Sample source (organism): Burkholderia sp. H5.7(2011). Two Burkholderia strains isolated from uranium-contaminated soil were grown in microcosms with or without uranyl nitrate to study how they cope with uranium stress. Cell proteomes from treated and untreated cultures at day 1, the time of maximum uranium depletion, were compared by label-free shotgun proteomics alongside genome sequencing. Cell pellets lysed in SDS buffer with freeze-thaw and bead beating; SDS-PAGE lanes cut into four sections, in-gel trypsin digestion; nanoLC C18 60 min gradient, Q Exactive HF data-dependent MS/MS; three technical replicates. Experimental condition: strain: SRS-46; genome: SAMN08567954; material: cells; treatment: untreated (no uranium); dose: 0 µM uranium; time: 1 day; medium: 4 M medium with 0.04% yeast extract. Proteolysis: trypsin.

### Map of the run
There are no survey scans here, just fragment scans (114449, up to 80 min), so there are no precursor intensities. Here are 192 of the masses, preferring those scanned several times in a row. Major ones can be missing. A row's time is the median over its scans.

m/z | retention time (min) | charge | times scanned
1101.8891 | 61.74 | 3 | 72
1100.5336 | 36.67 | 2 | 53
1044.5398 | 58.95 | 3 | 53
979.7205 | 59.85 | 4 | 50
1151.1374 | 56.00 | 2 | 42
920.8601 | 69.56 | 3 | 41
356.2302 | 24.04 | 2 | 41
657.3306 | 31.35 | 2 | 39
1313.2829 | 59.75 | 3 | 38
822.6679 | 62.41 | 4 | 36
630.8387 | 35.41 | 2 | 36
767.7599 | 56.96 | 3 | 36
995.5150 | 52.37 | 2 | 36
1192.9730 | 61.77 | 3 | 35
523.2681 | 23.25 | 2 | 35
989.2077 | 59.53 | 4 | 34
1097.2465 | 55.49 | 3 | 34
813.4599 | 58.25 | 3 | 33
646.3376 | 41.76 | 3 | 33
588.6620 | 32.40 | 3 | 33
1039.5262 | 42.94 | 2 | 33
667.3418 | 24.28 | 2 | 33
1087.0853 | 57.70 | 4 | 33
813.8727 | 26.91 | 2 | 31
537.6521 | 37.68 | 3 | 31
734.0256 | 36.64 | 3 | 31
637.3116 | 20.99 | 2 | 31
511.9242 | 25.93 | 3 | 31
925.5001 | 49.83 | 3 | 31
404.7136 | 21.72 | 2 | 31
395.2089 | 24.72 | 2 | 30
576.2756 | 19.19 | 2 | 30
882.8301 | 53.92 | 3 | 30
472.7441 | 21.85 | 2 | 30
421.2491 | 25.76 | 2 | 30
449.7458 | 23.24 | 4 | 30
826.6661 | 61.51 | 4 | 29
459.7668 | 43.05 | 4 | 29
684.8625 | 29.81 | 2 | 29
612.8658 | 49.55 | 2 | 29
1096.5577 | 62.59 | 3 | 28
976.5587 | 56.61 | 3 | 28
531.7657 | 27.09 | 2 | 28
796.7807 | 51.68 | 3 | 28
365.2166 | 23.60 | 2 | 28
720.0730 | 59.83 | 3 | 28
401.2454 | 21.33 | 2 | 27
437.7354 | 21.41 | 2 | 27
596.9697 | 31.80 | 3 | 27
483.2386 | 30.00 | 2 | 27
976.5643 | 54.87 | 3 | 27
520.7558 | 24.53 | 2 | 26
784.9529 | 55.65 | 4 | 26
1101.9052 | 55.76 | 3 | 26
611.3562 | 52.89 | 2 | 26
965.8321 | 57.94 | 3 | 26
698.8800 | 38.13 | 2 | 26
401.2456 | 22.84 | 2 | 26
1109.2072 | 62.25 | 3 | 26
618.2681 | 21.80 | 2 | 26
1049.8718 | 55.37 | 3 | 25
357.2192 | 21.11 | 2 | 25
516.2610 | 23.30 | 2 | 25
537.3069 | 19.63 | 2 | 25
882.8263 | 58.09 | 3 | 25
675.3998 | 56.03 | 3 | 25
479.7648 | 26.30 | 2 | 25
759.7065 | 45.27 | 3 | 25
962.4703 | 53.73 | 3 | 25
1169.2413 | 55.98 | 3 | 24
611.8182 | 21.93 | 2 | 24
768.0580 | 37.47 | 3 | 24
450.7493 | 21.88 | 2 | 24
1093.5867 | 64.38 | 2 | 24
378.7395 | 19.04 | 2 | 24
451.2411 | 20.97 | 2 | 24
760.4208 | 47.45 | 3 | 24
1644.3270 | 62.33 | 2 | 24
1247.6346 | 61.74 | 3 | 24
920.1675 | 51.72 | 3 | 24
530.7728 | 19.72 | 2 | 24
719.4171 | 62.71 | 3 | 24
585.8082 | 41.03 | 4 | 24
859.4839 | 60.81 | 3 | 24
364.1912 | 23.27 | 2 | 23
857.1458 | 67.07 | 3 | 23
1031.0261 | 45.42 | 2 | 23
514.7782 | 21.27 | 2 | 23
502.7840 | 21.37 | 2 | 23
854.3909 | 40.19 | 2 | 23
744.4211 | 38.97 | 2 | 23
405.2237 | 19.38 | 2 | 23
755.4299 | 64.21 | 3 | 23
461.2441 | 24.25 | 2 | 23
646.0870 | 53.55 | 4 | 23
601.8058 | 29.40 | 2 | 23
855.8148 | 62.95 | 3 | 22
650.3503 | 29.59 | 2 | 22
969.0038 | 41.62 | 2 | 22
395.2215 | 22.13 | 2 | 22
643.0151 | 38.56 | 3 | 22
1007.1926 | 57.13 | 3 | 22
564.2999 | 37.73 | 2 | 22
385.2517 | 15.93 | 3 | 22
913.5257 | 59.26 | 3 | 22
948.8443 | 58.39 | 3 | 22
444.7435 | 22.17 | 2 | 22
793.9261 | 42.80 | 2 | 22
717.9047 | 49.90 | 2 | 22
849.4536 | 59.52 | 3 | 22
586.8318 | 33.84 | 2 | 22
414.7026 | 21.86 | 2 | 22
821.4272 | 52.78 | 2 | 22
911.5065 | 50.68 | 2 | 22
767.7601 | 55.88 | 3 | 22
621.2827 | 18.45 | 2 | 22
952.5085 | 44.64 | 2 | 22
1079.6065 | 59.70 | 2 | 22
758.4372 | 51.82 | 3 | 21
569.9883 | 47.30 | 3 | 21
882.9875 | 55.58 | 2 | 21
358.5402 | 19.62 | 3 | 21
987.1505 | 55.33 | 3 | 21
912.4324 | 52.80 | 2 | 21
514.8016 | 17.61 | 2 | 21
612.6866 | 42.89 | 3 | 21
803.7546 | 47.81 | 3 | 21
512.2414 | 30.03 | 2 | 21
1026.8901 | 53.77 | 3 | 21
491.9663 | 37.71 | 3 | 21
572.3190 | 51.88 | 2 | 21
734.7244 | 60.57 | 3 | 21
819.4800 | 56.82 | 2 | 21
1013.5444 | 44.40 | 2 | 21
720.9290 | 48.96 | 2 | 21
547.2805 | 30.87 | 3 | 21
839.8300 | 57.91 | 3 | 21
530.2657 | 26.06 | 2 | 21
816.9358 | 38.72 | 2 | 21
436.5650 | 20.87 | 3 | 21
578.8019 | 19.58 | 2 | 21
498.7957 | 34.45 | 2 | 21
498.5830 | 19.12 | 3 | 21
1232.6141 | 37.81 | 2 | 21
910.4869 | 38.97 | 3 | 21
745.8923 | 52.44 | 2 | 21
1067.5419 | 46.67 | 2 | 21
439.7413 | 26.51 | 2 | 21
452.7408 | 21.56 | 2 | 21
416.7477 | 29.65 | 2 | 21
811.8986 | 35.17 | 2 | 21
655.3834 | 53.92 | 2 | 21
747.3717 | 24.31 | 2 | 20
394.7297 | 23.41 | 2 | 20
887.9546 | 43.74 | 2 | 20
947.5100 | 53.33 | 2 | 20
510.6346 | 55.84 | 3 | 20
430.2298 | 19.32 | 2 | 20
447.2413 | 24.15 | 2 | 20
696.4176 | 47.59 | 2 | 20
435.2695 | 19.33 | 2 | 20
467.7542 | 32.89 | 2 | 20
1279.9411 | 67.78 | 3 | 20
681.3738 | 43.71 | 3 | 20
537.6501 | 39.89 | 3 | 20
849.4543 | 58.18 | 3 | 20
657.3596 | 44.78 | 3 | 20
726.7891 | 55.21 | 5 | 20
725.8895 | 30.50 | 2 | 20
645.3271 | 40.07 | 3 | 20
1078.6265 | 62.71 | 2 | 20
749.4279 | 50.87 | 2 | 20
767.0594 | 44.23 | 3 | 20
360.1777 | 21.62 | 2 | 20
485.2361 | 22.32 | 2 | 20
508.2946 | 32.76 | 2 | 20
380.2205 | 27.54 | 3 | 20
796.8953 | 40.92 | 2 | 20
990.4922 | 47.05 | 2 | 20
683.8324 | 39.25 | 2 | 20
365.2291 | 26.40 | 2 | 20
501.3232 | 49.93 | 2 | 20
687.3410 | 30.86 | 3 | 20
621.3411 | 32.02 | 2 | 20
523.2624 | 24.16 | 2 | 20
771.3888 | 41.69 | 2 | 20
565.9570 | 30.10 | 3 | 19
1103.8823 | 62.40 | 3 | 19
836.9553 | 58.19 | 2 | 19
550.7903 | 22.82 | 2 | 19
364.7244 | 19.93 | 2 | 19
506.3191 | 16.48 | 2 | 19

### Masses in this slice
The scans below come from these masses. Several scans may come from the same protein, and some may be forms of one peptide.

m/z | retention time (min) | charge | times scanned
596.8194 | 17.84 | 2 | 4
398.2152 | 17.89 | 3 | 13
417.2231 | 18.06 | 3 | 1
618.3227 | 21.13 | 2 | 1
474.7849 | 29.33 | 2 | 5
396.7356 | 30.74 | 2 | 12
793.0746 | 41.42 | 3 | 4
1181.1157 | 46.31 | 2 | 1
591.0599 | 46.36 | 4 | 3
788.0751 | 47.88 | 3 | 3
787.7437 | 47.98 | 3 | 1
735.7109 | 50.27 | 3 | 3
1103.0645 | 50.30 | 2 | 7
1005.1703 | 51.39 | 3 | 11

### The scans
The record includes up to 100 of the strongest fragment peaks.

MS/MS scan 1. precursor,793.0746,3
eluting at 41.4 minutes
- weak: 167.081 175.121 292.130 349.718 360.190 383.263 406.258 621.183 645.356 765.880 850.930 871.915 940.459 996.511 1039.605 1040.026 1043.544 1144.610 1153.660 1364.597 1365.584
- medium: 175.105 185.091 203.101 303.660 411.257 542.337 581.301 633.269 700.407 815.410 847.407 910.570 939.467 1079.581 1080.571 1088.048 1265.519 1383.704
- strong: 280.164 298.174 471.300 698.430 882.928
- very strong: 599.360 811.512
Match: TTPSIIAYM[Oxidation]DDNEVLVGAPAKR (firm, 99%)
Source protein: Chaperone protein DnaK (dnaK, P42373, Burkholderia cepacia)
Interpreted peaks: [(599.360, "y6"), (811.512, "y8"), (698.430, "y7"), (471.300, "y4"), (882.928, "y16^2"), (298.174, "int PSI"), (280.164, "int PSI-H2O"), (939.467, "y17^2"), (175.105, "a2"), (185.091, "b2-H2O"), (203.101, "b2"), (411.257, "int PSII"), (847.407, "y15^2"), (910.570, "y9"), (542.337, "y5"), (1383.704, "y13"), (1088.048, "y20^2"), (815.410, "y15-CH4SO^2"), (349.718, "y7^2"), (765.880, "y14^2"), (406.258, "y8^2"), (175.121, "y1"), (645.356, "int PSIIAY"), (850.930, "y16-CH4SO^2"), (1153.660, "y11"), (1039.605, "y10")]

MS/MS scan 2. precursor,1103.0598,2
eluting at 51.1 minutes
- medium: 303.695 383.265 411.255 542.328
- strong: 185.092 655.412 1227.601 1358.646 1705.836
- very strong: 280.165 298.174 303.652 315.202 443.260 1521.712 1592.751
Match: TTPSIIAYMDDNEVLVGAPAK (good, 90%)
Source protein: Chaperone protein DnaK (dnaK, P42373, Burkholderia cepacia)
Interpreted peaks: [(315.202, "y3"), (443.260, "y5"), (1592.751, "y15"), (298.174, "y3-NH3"), (1521.712, "y14"), (1358.646, "y13"), (1705.836, "y16"), (655.412, "y7"), (1227.601, "y12"), (185.092, "b2-H2O"), (542.328, "y6"), (411.255, "int PSII")]

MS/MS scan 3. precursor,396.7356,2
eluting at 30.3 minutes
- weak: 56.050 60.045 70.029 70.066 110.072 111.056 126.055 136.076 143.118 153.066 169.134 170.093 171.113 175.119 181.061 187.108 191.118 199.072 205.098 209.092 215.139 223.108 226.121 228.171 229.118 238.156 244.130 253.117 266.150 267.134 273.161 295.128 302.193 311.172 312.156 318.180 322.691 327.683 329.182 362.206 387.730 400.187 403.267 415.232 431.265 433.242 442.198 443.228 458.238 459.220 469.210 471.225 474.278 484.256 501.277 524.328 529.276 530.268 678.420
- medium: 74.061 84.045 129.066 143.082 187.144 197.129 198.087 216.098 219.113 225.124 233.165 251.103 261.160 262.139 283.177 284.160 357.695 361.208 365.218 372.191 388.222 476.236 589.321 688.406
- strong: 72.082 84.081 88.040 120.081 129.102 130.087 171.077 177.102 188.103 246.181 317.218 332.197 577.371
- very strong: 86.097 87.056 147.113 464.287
Match: NTLFAVK (firm, 99%)
Source protein: Chaperone protein DnaK (dnaK, P42373, Burkholderia cepacia)
Interpreted peaks: [(464.287, "y4"), (147.113, "y1"), (87.056, "a1"), (86.097, "immonium L/I"), (120.081, "immonium F"), (129.102, "y1-H2O"), (188.103, "a2"), (317.218, "y3"), (246.181, "y2"), (130.087, "y1-NH3"), (577.371, "y5"), (332.197, "int LFA"), (72.082, "immonium V"), (84.081, "immonium K-NH3"), (216.098, "b2"), (197.129, "int TL-H2O"), (74.061, "immonium T"), (219.113, "int FA"), (261.160, "int LF"), (187.144, "int TL-CO"), (198.087, "b2-H2O"), (388.222, "parent-NH3^2"), (233.165, "int LF-CO"), (678.420, "y6"), (311.172, "b3-H2O"), (387.730, "parent-H2O^2"), (143.118, "int AV-CO"), (215.139, "int TL"), (228.171, "y2-H2O"), (362.206, "int TLF"), (199.072, "b2-NH3"), (312.156, "b3-NH3"), (191.118, "int FA-CO"), (433.242, "int TLFA"), (431.265, "int LFAV"), (529.276, "b5-H2O"), (459.220, "b4-NH3"), (171.113, "int AV"), (329.182, "b3"), (458.238, "b4-H2O")]
Apparently also in the isolation window: GFIDVDK/2 at m/z 397.21, with b2 205.098, y2 262.139, b3 318.180, y3 361.208, y4 476.236, y5 589.321

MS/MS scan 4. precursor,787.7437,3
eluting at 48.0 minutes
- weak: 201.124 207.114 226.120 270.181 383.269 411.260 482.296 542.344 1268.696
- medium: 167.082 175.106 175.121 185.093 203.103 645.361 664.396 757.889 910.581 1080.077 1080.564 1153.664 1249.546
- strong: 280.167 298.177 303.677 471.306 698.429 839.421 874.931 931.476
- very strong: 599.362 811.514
Against scan 1, this peptide measures about 15.99 Da lighter. The peaks in common include scan 1's y1, y4, y5, y6, y7, y8, y9 and y11. Shifted by that mass, divided by the ion's charge: scan 1's y14^2 to 757.889, y15^2 to 839.421, y16^2 to 874.931, y17^2 to 931.476.
Match: TTPSIIAYMDDNEVLVGAPAKR (firm, 99%)
Source protein: Chaperone protein DnaK (dnaK, P42373, Burkholderia cepacia)
Interpreted peaks: [(599.362, "y6"), (811.514, "y8"), (698.429, "y7"), (874.931, "y16^2"), (280.167, "int PSI-H2O"), (471.306, "y4"), (931.476, "y17^2"), (298.177, "int PSI"), (839.421, "y15^2"), (203.103, "b2"), (910.581, "y9"), (757.889, "y14^2"), (185.093, "b2-H2O"), (1080.077, "y20^2"), (175.121, "y1"), (175.106, "a2"), (645.361, "int PSIIAY"), (1153.664, "y11"), (1268.696, "y12"), (542.344, "y5"), (482.296, "int PSIIA"), (270.181, "int LVG"), (201.124, "int SI"), (226.120, "int GAP"), (411.260, "int PSII")]

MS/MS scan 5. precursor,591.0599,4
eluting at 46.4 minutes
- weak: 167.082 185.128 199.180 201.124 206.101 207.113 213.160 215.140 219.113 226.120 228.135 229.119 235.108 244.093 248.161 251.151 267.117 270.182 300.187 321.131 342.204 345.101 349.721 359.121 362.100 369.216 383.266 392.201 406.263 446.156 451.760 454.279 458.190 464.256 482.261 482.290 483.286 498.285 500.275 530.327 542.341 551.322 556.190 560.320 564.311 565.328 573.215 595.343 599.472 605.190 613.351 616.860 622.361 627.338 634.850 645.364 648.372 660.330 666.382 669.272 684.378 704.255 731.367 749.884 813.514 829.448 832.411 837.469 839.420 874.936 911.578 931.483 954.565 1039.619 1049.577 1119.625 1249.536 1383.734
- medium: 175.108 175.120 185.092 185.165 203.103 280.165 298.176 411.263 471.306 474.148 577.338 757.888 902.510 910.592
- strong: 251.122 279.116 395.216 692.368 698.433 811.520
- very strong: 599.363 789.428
Same neutral mass as scan 4, in a different charge state, but 2 min earlier. Recurring here: scan 4's y6, y7, y8, y9, y14^2, y15^2, y16^2 and y17^2.
Match: TTPSIIAYMDDNEVLVGAPAKR (firm, 99%)
Source protein: Chaperone protein DnaK (dnaK, P42373, Burkholderia cepacia)
Interpreted peaks: [(599.363, "y6"), (811.520, "y8"), (698.433, "y7"), (692.368, "y13^2"), (471.306, "y4"), (910.592, "y9"), (280.165, "int PSI-H2O"), (203.103, "b2"), (175.108, "a2"), (298.176, "int PSI"), (185.092, "b2-H2O"), (175.120, "y1"), (757.888, "y14^2"), (474.148, "int DDNE"), (411.263, "int PSII"), (185.165, "int VL-CO"), (577.338, "y11^2"), (542.341, "y5"), (634.850, "y12^2"), (482.261, "b5-H2O"), (839.420, "y15^2"), (666.382, "b7-H2O"), (359.121, "int DNE"), (207.113, "int AY-CO"), (645.364, "int PSIIAY"), (874.936, "y16^2"), (349.721, "y7^2"), (235.108, "int AY"), (595.343, "b6-H2O"), (1039.619, "y10"), (406.263, "y8^2"), (244.093, "int NE"), (931.483, "y17^2"), (613.351, "b6"), (270.182, "int LVG"), (213.160, "int VL"), (458.190, "int DNEV"), (342.204, "int EVL"), (226.120, "int GAP"), (228.135, "int VGA"), (1383.734, "y13"), (201.124, "int SI"), (185.128, "int IA"), (500.275, "b5"), (454.279, "y4-NH3"), (362.100, "int MDD"), (300.187, "y6^2"), (229.119, "int EV"), (829.448, "b8-H2O")]

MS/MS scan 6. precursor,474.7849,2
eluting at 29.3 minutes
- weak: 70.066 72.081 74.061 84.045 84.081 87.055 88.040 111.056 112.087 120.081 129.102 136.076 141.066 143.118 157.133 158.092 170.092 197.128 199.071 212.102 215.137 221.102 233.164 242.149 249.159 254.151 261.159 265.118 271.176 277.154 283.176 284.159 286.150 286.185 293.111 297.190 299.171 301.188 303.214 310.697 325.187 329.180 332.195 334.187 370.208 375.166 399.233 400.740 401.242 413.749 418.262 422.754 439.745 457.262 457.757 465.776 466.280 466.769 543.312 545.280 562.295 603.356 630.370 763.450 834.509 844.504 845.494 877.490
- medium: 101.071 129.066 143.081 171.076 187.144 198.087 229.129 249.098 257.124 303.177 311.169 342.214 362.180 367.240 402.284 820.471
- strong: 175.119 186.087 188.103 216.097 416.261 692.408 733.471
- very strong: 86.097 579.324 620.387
Compared with scan 3, this peptide measures about 156.10 Da heavier. Shared peaks include that scan's b2 and b3. Moved by the same mass: that scan's y1 to 303.214 (y2 here), y2 to 402.284 (y3 here), y4 to 620.387 (y5 here), y5 to 733.471 (y6 here).
Match: NTLFAVKR (firm, 99%)
Source protein: Chaperone protein DnaK (dnaK, P42373, Burkholderia cepacia)
Interpreted peaks: [(620.387, "y5"), (86.097, "immonium L/I"), (733.471, "y6"), (216.097, "b2"), (175.119, "y1"), (188.103, "a2"), (198.087, "b2-H2O"), (311.169, "b3-H2O"), (367.240, "y6^2"), (187.144, "int TL-CO"), (402.284, "y3"), (310.697, "y5^2"), (120.081, "immonium F"), (87.055, "a1"), (329.180, "b3"), (465.776, "parent-H2O^2"), (74.061, "immonium T"), (303.214, "y2"), (158.092, "y1-NH3"), (233.164, "int LF-CO"), (197.128, "int TL-H2O"), (84.081, "immonium K-NH3"), (72.081, "immonium V"), (301.188, "a3"), (261.159, "int LF"), (215.137, "int TL"), (199.071, "b2-NH3"), (286.185, "y2-NH3"), (112.087, "immonium R-NH3"), (603.356, "y5-NH3"), (332.195, "int LFA")]
Apparently also in the isolation window: AGGALYLQR/2 at m/z 474.77, with b2 129.066, b3 186.087, b4 257.124, y2 303.177, b5 370.208, y3 416.261, y4 579.324, y5 692.408, y6 763.450, y7 820.471, y8 877.490

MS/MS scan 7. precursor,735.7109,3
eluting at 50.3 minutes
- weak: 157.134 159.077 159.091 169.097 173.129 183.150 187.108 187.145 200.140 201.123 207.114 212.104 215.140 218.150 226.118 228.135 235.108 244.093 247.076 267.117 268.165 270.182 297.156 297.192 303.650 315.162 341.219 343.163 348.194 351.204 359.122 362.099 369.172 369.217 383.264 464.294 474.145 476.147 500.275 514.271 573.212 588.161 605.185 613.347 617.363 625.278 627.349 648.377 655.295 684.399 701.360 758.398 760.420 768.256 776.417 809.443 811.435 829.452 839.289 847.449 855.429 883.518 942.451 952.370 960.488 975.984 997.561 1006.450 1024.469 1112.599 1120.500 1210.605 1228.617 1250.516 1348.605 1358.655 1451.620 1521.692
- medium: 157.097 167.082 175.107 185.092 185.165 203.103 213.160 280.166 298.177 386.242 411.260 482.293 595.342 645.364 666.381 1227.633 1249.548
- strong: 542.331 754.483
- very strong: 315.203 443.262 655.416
Same neutral mass as scan 2, at another charge. Shared peaks include scan 2's y3, y5, y6, y7 and y13.
Match: TTPSIIAYMDDNEVLVGAPAK (firm, 99%)
Source protein: Chaperone protein DnaK (dnaK, P42373, Burkholderia cepacia)
Interpreted peaks: [(315.203, "y3"), (655.416, "y7"), (443.262, "y5"), (542.331, "y6"), (754.483, "y8"), (298.177, "y3-NH3"), (175.107, "a2"), (203.103, "b2"), (386.242, "y4"), (411.260, "int PSII"), (157.097, "int VG"), (185.165, "int VL-CO"), (185.092, "b2-H2O"), (1227.633, "y12"), (645.364, "int PSIIAY"), (213.160, "int VL"), (666.381, "b7-H2O"), (595.342, "b6-H2O"), (883.518, "y9"), (297.192, "y3-H2O"), (169.097, "int AP"), (244.093, "int NE"), (270.182, "int LVG"), (474.145, "int DDNE"), (1112.599, "y11"), (218.150, "y2"), (207.114, "int AY-CO"), (235.108, "int AY"), (829.452, "b8-H2O"), (997.561, "y10"), (1358.655, "y13"), (1210.605, "y12-NH3"), (200.140, "y2-H2O"), (226.118, "int GAP"), (201.123, "y2-NH3"), (476.147, "int MDDN"), (847.449, "b8"), (684.399, "b7"), (369.217, "y4-NH3"), (1451.620, "b13"), (247.076, "int MD"), (341.219, "int LVGA"), (500.275, "b5"), (343.163, "int NEV"), (359.122, "int DNE"), (228.135, "int VGA"), (613.347, "b6"), (297.156, "int GAPA"), (960.488, "b9-H2O"), (369.172, "b4-H2O"), (348.194, "int IAY")]

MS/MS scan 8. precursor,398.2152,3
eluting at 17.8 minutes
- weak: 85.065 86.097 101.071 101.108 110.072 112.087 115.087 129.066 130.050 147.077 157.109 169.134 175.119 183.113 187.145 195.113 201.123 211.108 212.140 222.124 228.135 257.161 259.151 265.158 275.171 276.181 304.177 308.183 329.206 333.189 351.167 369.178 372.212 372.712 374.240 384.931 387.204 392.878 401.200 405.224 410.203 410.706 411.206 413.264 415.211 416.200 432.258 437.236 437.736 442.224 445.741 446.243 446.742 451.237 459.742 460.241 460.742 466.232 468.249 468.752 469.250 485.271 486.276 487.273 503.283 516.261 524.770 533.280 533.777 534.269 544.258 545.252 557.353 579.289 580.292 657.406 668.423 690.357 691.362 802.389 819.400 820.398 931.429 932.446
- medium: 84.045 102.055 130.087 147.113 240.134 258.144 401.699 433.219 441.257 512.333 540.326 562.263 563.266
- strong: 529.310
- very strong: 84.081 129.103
Match: RFEEKEVQK (firm, 99%)
Source protein: Chaperone protein DnaK (dnaK, P42373, Burkholderia cepacia)
Interpreted peaks: [(129.103, "y1-H2O"), (84.081, "immonium K-NH3"), (84.045, "immonium E-H2O"), (433.219, "b3"), (102.055, "immonium E"), (130.087, "y1-NH3"), (147.113, "y1"), (562.263, "b4"), (258.144, "y2-NH3"), (304.177, "b2"), (101.071, "immonium Q"), (503.283, "y4"), (534.269, "a4"), (405.224, "a3"), (275.171, "y2"), (374.240, "y3"), (401.200, "b6-H2O^2"), (690.357, "b5"), (257.161, "y2-H2O"), (276.181, "a2"), (410.203, "b6^2"), (485.271, "y4-H2O"), (101.108, "immonium K"), (459.742, "b7^2"), (112.087, "immonium R-NH3"), (819.400, "b6"), (415.211, "b3-H2O")]

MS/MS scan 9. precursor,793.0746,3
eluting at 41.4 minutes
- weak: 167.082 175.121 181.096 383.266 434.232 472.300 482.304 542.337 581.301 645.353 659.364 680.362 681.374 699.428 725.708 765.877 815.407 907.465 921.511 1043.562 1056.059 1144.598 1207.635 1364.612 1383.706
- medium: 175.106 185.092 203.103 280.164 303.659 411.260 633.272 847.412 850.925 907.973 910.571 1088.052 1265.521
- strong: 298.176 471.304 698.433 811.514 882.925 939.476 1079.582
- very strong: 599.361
Same precursor as scan 1 and at about the same time. Shared peaks include that scan's y8, y9, y13, y14^2, y15^2, y16^2, y17^2 and y20^2.
Match: TTPSIIAYM[Oxidation]DDNEVLVGAPAKR (firm, 99%)
Source protein: Chaperone protein DnaK (dnaK, P42373, Burkholderia cepacia)
Interpreted peaks: [(599.361, "y6"), (698.433, "y7"), (811.514, "y8"), (471.304, "y4"), (939.476, "y17^2"), (882.925, "y16^2"), (298.176, "int PSI"), (280.164, "int PSI-H2O"), (185.092, "b2-H2O"), (847.412, "y15^2"), (1088.052, "y20^2"), (203.103, "b2"), (175.106, "a2"), (910.571, "y9"), (411.260, "int PSII"), (765.877, "y14^2"), (542.337, "y5"), (725.708, "y20^3"), (175.121, "y1"), (1056.059, "y20-CH4SO^2"), (1383.706, "y13")]

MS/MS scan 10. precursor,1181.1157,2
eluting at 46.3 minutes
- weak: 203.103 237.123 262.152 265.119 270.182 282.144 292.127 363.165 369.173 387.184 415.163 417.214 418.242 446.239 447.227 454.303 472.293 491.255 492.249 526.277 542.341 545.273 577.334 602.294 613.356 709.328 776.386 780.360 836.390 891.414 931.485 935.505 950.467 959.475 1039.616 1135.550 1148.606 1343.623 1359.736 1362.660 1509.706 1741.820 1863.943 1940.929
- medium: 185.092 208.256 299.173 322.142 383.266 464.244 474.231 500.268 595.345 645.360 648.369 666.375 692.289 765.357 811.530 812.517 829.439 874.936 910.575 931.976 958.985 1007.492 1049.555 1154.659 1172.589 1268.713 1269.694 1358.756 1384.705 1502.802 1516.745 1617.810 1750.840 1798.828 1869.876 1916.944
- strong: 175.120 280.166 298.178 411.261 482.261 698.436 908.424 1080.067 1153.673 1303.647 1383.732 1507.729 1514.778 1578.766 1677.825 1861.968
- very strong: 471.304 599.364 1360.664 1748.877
The same neutral mass as scan 5, at another charge and at about the same time. Shared peaks include scan 5's y7, y8, y9, y10, y11^2, y13, y16^2 and y17^2.
Match: TTPSIIAYMDDNEVLVGAPAKR (firm, 99%)
Source protein: Chaperone protein DnaK (dnaK, P42373, Burkholderia cepacia)
Interpreted peaks: [(599.364, "y6"), (1748.877, "y16"), (471.304, "y4"), (1514.778, "y14"), (1677.825, "y15"), (1080.067, "y20^2"), (280.166, "int PSI-H2O"), (1383.732, "y13"), (1861.968, "y17"), (298.178, "int PSI"), (175.120, "y1"), (698.436, "y7"), (411.261, "int PSII"), (482.261, "b5-H2O"), (1153.673, "y11"), (811.530, "y8"), (1268.713, "y12"), (666.375, "b7-H2O"), (910.575, "y9"), (185.092, "b2-H2O"), (595.345, "b6-H2O"), (500.268, "b5"), (645.360, "int PSIIAY"), (829.439, "b8-H2O"), (1172.589, "parent-NH3^2"), (874.936, "y16^2"), (369.173, "b4-H2O"), (577.334, "y11^2"), (542.341, "y5"), (613.356, "b6"), (1039.616, "y10"), (270.182, "int LVG"), (203.103, "b2"), (931.485, "y17^2"), (387.184, "b4"), (282.144, "b3-H2O")]

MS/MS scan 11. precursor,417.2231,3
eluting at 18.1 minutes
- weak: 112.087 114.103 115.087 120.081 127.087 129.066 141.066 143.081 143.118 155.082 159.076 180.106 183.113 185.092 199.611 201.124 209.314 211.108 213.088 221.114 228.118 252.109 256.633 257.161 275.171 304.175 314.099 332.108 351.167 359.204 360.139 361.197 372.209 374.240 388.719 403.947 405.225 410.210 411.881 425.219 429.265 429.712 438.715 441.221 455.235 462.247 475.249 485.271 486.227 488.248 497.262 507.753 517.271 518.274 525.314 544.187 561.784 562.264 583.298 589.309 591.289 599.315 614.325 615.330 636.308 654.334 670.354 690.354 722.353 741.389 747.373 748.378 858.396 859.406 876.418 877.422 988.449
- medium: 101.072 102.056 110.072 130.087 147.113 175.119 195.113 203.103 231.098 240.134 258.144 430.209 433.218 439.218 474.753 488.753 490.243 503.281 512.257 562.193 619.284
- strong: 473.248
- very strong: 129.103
Match: RFE[Carbamidomethyl]EKEVQK (speculative, 25%) / [Carbamidomethyl]-RFEEKEVQK (speculative, 25%) / RFEE[Carbamidomethyl]KEVQK (speculative, 20%)
These differ only in where the modification sits.
Source protein: Chaperone protein DnaK (dnaK, P42373, Burkholderia cepacia), if the peptide is right
Interpreted peaks (first sequence): [(129.103, "y1-H2O"), (147.113, "y1"), (130.087, "y1-NH3"), (619.284, "b4"), (102.056, "immonium E"), (490.243, "b3"), (258.144, "y2-NH3"), (503.281, "y4"), (101.072, "immonium Q"), (438.715, "b6^2"), (462.247, "a3"), (429.712, "b6-H2O^2"), (591.289, "a4"), (374.240, "y3"), (257.161, "y2-H2O"), (275.171, "y2"), (112.087, "immonium R-NH3"), (485.271, "y4-H2O"), (120.081, "immonium F"), (488.248, "b7^2"), (747.373, "b5"), (877.422, "b6+i"), (304.175, "b2"), (876.418, "b6")]

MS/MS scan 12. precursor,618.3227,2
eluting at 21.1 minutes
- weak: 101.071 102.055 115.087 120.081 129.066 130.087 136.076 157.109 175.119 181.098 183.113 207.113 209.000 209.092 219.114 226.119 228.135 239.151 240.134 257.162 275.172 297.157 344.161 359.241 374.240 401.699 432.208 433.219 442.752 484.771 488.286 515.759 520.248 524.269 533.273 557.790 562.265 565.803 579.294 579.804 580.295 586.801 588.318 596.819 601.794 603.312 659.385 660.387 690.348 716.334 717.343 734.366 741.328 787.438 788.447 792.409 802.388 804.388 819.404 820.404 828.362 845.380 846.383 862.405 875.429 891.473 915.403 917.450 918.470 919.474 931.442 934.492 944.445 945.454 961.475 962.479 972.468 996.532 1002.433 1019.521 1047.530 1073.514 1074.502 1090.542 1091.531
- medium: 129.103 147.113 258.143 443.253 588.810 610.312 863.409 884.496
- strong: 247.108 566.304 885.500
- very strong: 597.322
Match: RFEEK[Carbamyl]EVQK (tentative, 40%)
Source protein: Chaperone protein DnaK (dnaK, P42373, Burkholderia cepacia), if the peptide is right
Interpreted peaks: [(129.103, "y1-H2O"), (147.113, "y1"), (258.143, "y2-NH3"), (130.087, "y1-NH3"), (275.172, "y2"), (257.162, "y2-H2O"), (101.071, "immonium Q"), (102.055, "immonium E"), (562.265, "b4"), (374.240, "y3"), (120.081, "immonium F"), (862.405, "b6"), (845.380, "b6-NH3"), (433.219, "b3"), (716.334, "b5-NH3"), (961.475, "b7"), (944.445, "b7-NH3")]

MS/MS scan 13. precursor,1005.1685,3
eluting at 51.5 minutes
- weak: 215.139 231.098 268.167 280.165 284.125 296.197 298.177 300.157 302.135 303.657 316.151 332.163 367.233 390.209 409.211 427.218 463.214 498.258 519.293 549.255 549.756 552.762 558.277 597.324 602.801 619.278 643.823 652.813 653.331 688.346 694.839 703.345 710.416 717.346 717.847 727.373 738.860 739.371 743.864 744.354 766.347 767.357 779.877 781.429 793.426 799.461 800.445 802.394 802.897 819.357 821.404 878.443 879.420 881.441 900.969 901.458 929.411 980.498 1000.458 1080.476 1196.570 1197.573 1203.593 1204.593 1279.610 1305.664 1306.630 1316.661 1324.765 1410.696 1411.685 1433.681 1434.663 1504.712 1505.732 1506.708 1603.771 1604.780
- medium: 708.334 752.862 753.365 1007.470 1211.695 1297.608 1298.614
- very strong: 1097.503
Match: KTAEDYLGEPVTEAVITVPAYFNDSQR (firm, 99%)
Source protein: Chaperone protein DnaK (dnaK, P42373, Burkholderia cepacia)
Interpreted peaks: [(1097.503, "y9"), (1007.470, "b9"), (753.365, "b14^2+i"), (1298.614, "y11+i"), (1297.608, "y11"), (708.334, "b13-H2O^2"), (752.862, "b14^2"), (1204.593, "b11+i"), (1197.573, "y10+i"), (390.209, "y3"), (717.847, "b13^2+i"), (1203.593, "b11"), (821.404, "b7"), (549.756, "y9^2+i"), (302.135, "int TAE"), (1196.570, "y10"), (549.255, "y9^2"), (1411.685, "b26-NH3^2"), (929.411, "y7"), (498.258, "int PVTEA"), (717.346, "b13^2"), (231.098, "int TE"), (280.165, "int PVT-H2O"), (1080.476, "y9-NH3"), (1410.696, "y12"), (597.324, "int PVTEAV"), (643.823, "b12-H2O^2"), (766.347, "y6"), (744.354, "b14-NH3^2"), (1504.712, "b14"), (652.813, "b12^2"), (1000.458, "y8"), (298.177, "int PVT"), (1433.681, "b13"), (1603.771, "b15"), (802.394, "b15^2"), (619.278, "y5"), (1279.610, "y11-H2O"), (300.157, "int LGE"), (332.163, "int PAY"), (1434.663, "y26-NH3^2"), (427.218, "int EPVT"), (743.864, "b14-H2O^2"), (552.762, "b10^2"), (215.139, "int IT"), (284.125, "int GEP"), (268.167, "int VPA")]

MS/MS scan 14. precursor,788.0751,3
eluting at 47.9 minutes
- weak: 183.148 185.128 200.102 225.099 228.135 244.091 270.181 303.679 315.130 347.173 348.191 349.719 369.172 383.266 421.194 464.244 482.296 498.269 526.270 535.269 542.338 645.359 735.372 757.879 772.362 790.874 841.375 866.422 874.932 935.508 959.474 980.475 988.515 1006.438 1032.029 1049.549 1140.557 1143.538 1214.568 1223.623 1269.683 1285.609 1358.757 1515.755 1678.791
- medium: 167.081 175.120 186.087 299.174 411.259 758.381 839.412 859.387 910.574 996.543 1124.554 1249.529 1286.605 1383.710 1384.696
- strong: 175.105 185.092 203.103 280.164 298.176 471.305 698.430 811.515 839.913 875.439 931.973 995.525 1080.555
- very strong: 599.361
Against scan 10, this peptide measures about 0.99 Da heavier. Shared peaks include scan 10's b2, y1, y4, y5, y6, y7, y8 and y9. Moved by the same mass, divided by the ion's charge: that scan's y12 to 1269.683, y13 to 1384.696, y14 to 1515.755, y15 to 1678.791, y16^2 to 875.439.
Match: TTPSIIAYMDDN[Deamidated]EVLVGAPAKR (good, 95%)
Source protein: Chaperone protein DnaK (dnaK, P42373, Burkholderia cepacia)
Interpreted peaks: [(599.361, "y6"), (811.515, "y8"), (875.439, "y16^2"), (698.430, "y7"), (471.305, "y4"), (298.176, "int PSI"), (185.092, "b2-H2O"), (839.913, "y15^2"), (203.103, "b2"), (931.973, "y17^2"), (280.164, "int PSI-H2O"), (175.105, "a2"), (1080.555, "y20^2"), (910.574, "y9"), (758.381, "y14^2"), (175.120, "y1"), (411.259, "int PSII"), (1384.696, "y13"), (988.515, "y18^2"), (1032.029, "y19^2"), (542.338, "y5"), (1515.755, "y14"), (866.422, "y16-H2O^2"), (1678.791, "y15"), (1269.683, "y12"), (270.181, "int LVG"), (645.359, "int PSIIAY"), (369.172, "b4-H2O"), (228.135, "int VGA"), (482.296, "int PSIIA"), (185.128, "int IA"), (349.719, "y7^2"), (348.191, "int IAY")]

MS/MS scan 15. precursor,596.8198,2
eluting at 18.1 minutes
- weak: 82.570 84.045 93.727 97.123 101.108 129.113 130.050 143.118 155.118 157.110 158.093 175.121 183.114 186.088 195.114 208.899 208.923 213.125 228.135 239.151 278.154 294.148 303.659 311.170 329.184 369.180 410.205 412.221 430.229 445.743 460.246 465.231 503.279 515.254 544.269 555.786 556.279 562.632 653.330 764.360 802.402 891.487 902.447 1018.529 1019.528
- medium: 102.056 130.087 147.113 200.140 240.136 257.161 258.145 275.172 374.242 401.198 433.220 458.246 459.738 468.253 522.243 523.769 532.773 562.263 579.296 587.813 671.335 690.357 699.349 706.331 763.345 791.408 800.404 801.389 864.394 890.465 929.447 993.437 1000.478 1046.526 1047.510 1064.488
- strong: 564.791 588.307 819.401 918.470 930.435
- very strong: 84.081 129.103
The same neutral mass as scan 8, at another charge and at about the same time. Recurring here: that scan's b5, b6, b6^2, b7^2, y1, y2, y3 and y4.
Match: RFEEKEVQK (firm, 99%)
Source protein: Chaperone protein DnaK (dnaK, P42373, Burkholderia cepacia)
Interpreted peaks: [(129.103, "y1-H2O"), (84.081, "immonium K-NH3"), (819.401, "b6"), (588.307, "parent-NH3^2"), (918.470, "b7"), (258.145, "y2-NH3"), (147.113, "y1"), (587.813, "parent-H2O^2"), (257.161, "y2-H2O"), (1046.526, "b8"), (130.087, "y1-NH3"), (275.172, "y2"), (690.357, "b5"), (401.198, "b6-H2O^2"), (562.263, "b4"), (801.389, "b6-H2O"), (433.220, "b3"), (791.408, "a6"), (102.056, "immonium E"), (374.242, "y3"), (459.738, "b7^2"), (523.769, "b8^2"), (101.108, "immonium K"), (410.205, "b6^2"), (84.045, "immonium E-H2O"), (129.113, "a1"), (1019.528, "y8-H2O+i"), (1018.529, "y8-H2O"), (515.254, "b8-NH3^2"), (503.279, "y4")]
Apparently also in the isolation window: KAETGPSPMM[Oxidation]K/2 at m/z 596.79, with b2 200.140, y2 294.148, b3 329.184, b4 430.229, y4 522.243, b7 671.335, y6 706.331, y7 763.345, y8 864.394, y9 993.437

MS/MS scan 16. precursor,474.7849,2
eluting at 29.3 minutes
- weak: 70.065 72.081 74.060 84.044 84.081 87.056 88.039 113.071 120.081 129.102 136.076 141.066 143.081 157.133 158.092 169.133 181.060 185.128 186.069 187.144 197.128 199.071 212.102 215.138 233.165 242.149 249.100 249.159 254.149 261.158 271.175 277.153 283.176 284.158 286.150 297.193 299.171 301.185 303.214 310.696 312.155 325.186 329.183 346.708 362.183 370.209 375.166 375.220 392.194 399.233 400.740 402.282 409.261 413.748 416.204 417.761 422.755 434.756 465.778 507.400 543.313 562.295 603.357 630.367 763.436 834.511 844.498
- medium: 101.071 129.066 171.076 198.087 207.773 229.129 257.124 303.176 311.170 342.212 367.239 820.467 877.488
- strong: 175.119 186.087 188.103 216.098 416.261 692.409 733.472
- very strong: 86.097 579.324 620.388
Same precursor as scan 6 and at about the same time. The peaks in common include that scan's b3, y1, y2, y3, y5, y5^2, y6 and y6^2.
Match: NTLFAVKR (firm, 99%)
Source protein: Chaperone protein DnaK (dnaK, P42373, Burkholderia cepacia)
Interpreted peaks: [(620.388, "y5"), (86.097, "immonium L/I"), (733.472, "y6"), (216.098, "b2"), (175.119, "y1"), (188.103, "a2"), (198.087, "b2-H2O"), (367.239, "y6^2"), (311.170, "b3-H2O"), (329.183, "b3"), (417.761, "y7^2"), (310.696, "y5^2"), (465.778, "parent-H2O^2"), (187.144, "int TL-CO"), (120.081, "immonium F"), (402.282, "y3"), (74.060, "immonium T"), (87.056, "a1"), (303.214, "y2"), (197.128, "int TL-H2O"), (834.511, "y7"), (72.081, "immonium V"), (603.357, "y5-NH3"), (199.071, "b2-NH3"), (84.081, "immonium K-NH3"), (261.158, "int LF"), (233.165, "int LF-CO"), (158.092, "y1-NH3"), (301.185, "a3"), (215.138, "int TL"), (312.155, "b3-NH3")]
Apparently also in the isolation window: AGGALYLQR/2 at m/z 474.77, with b2 129.066, b3 186.087, b4 257.124, y2 303.176, b5 370.209, y3 416.261, y4 579.324, y5 692.409, y7 820.467, y8 877.488

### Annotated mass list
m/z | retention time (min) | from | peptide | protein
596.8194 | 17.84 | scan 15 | RFEEKEVQK | dnaK
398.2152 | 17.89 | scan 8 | RFEEKEVQK | dnaK
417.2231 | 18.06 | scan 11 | RFE[Carbamidomethyl]EKEVQK (only a guess) | dnaK, if the peptide is right
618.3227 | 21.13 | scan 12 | RFEEK[Carbamyl]EVQK (only a guess) | dnaK, if the peptide is right
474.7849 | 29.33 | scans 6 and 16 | NTLFAVKR | dnaK
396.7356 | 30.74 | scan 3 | NTLFAVK | dnaK
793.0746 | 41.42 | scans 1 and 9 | TTPSIIAYM[Oxidation]DDNEVLVGAPAKR | dnaK
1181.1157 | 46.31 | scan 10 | TTPSIIAYMDDNEVLVGAPAKR | dnaK
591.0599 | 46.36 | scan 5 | TTPSIIAYMDDNEVLVGAPAKR | dnaK
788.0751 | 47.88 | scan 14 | TTPSIIAYMDDN[Deamidated]EVLVGAPAKR | dnaK
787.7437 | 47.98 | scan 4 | TTPSIIAYMDDNEVLVGAPAKR | dnaK
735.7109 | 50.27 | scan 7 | TTPSIIAYMDDNEVLVGAPAK | dnaK
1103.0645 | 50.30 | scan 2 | TTPSIIAYMDDNEVLVGAPAK | dnaK
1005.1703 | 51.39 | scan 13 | KTAEDYLGEPVTEAVITVPAYFNDSQR | dnaK

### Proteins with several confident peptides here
- Scans 1, 2, 3, 4, 5, 6, 7, 8, 9, 10, 13, 14, 15 and 16: 6 peptides of Chaperone protein DnaK (dnaK, P42373, Burkholderia cepacia). These scans cover residues 35-56, 64-71, 76-84 and 126-152 of its 650 residues. Scans 11 and 12 may belong here too.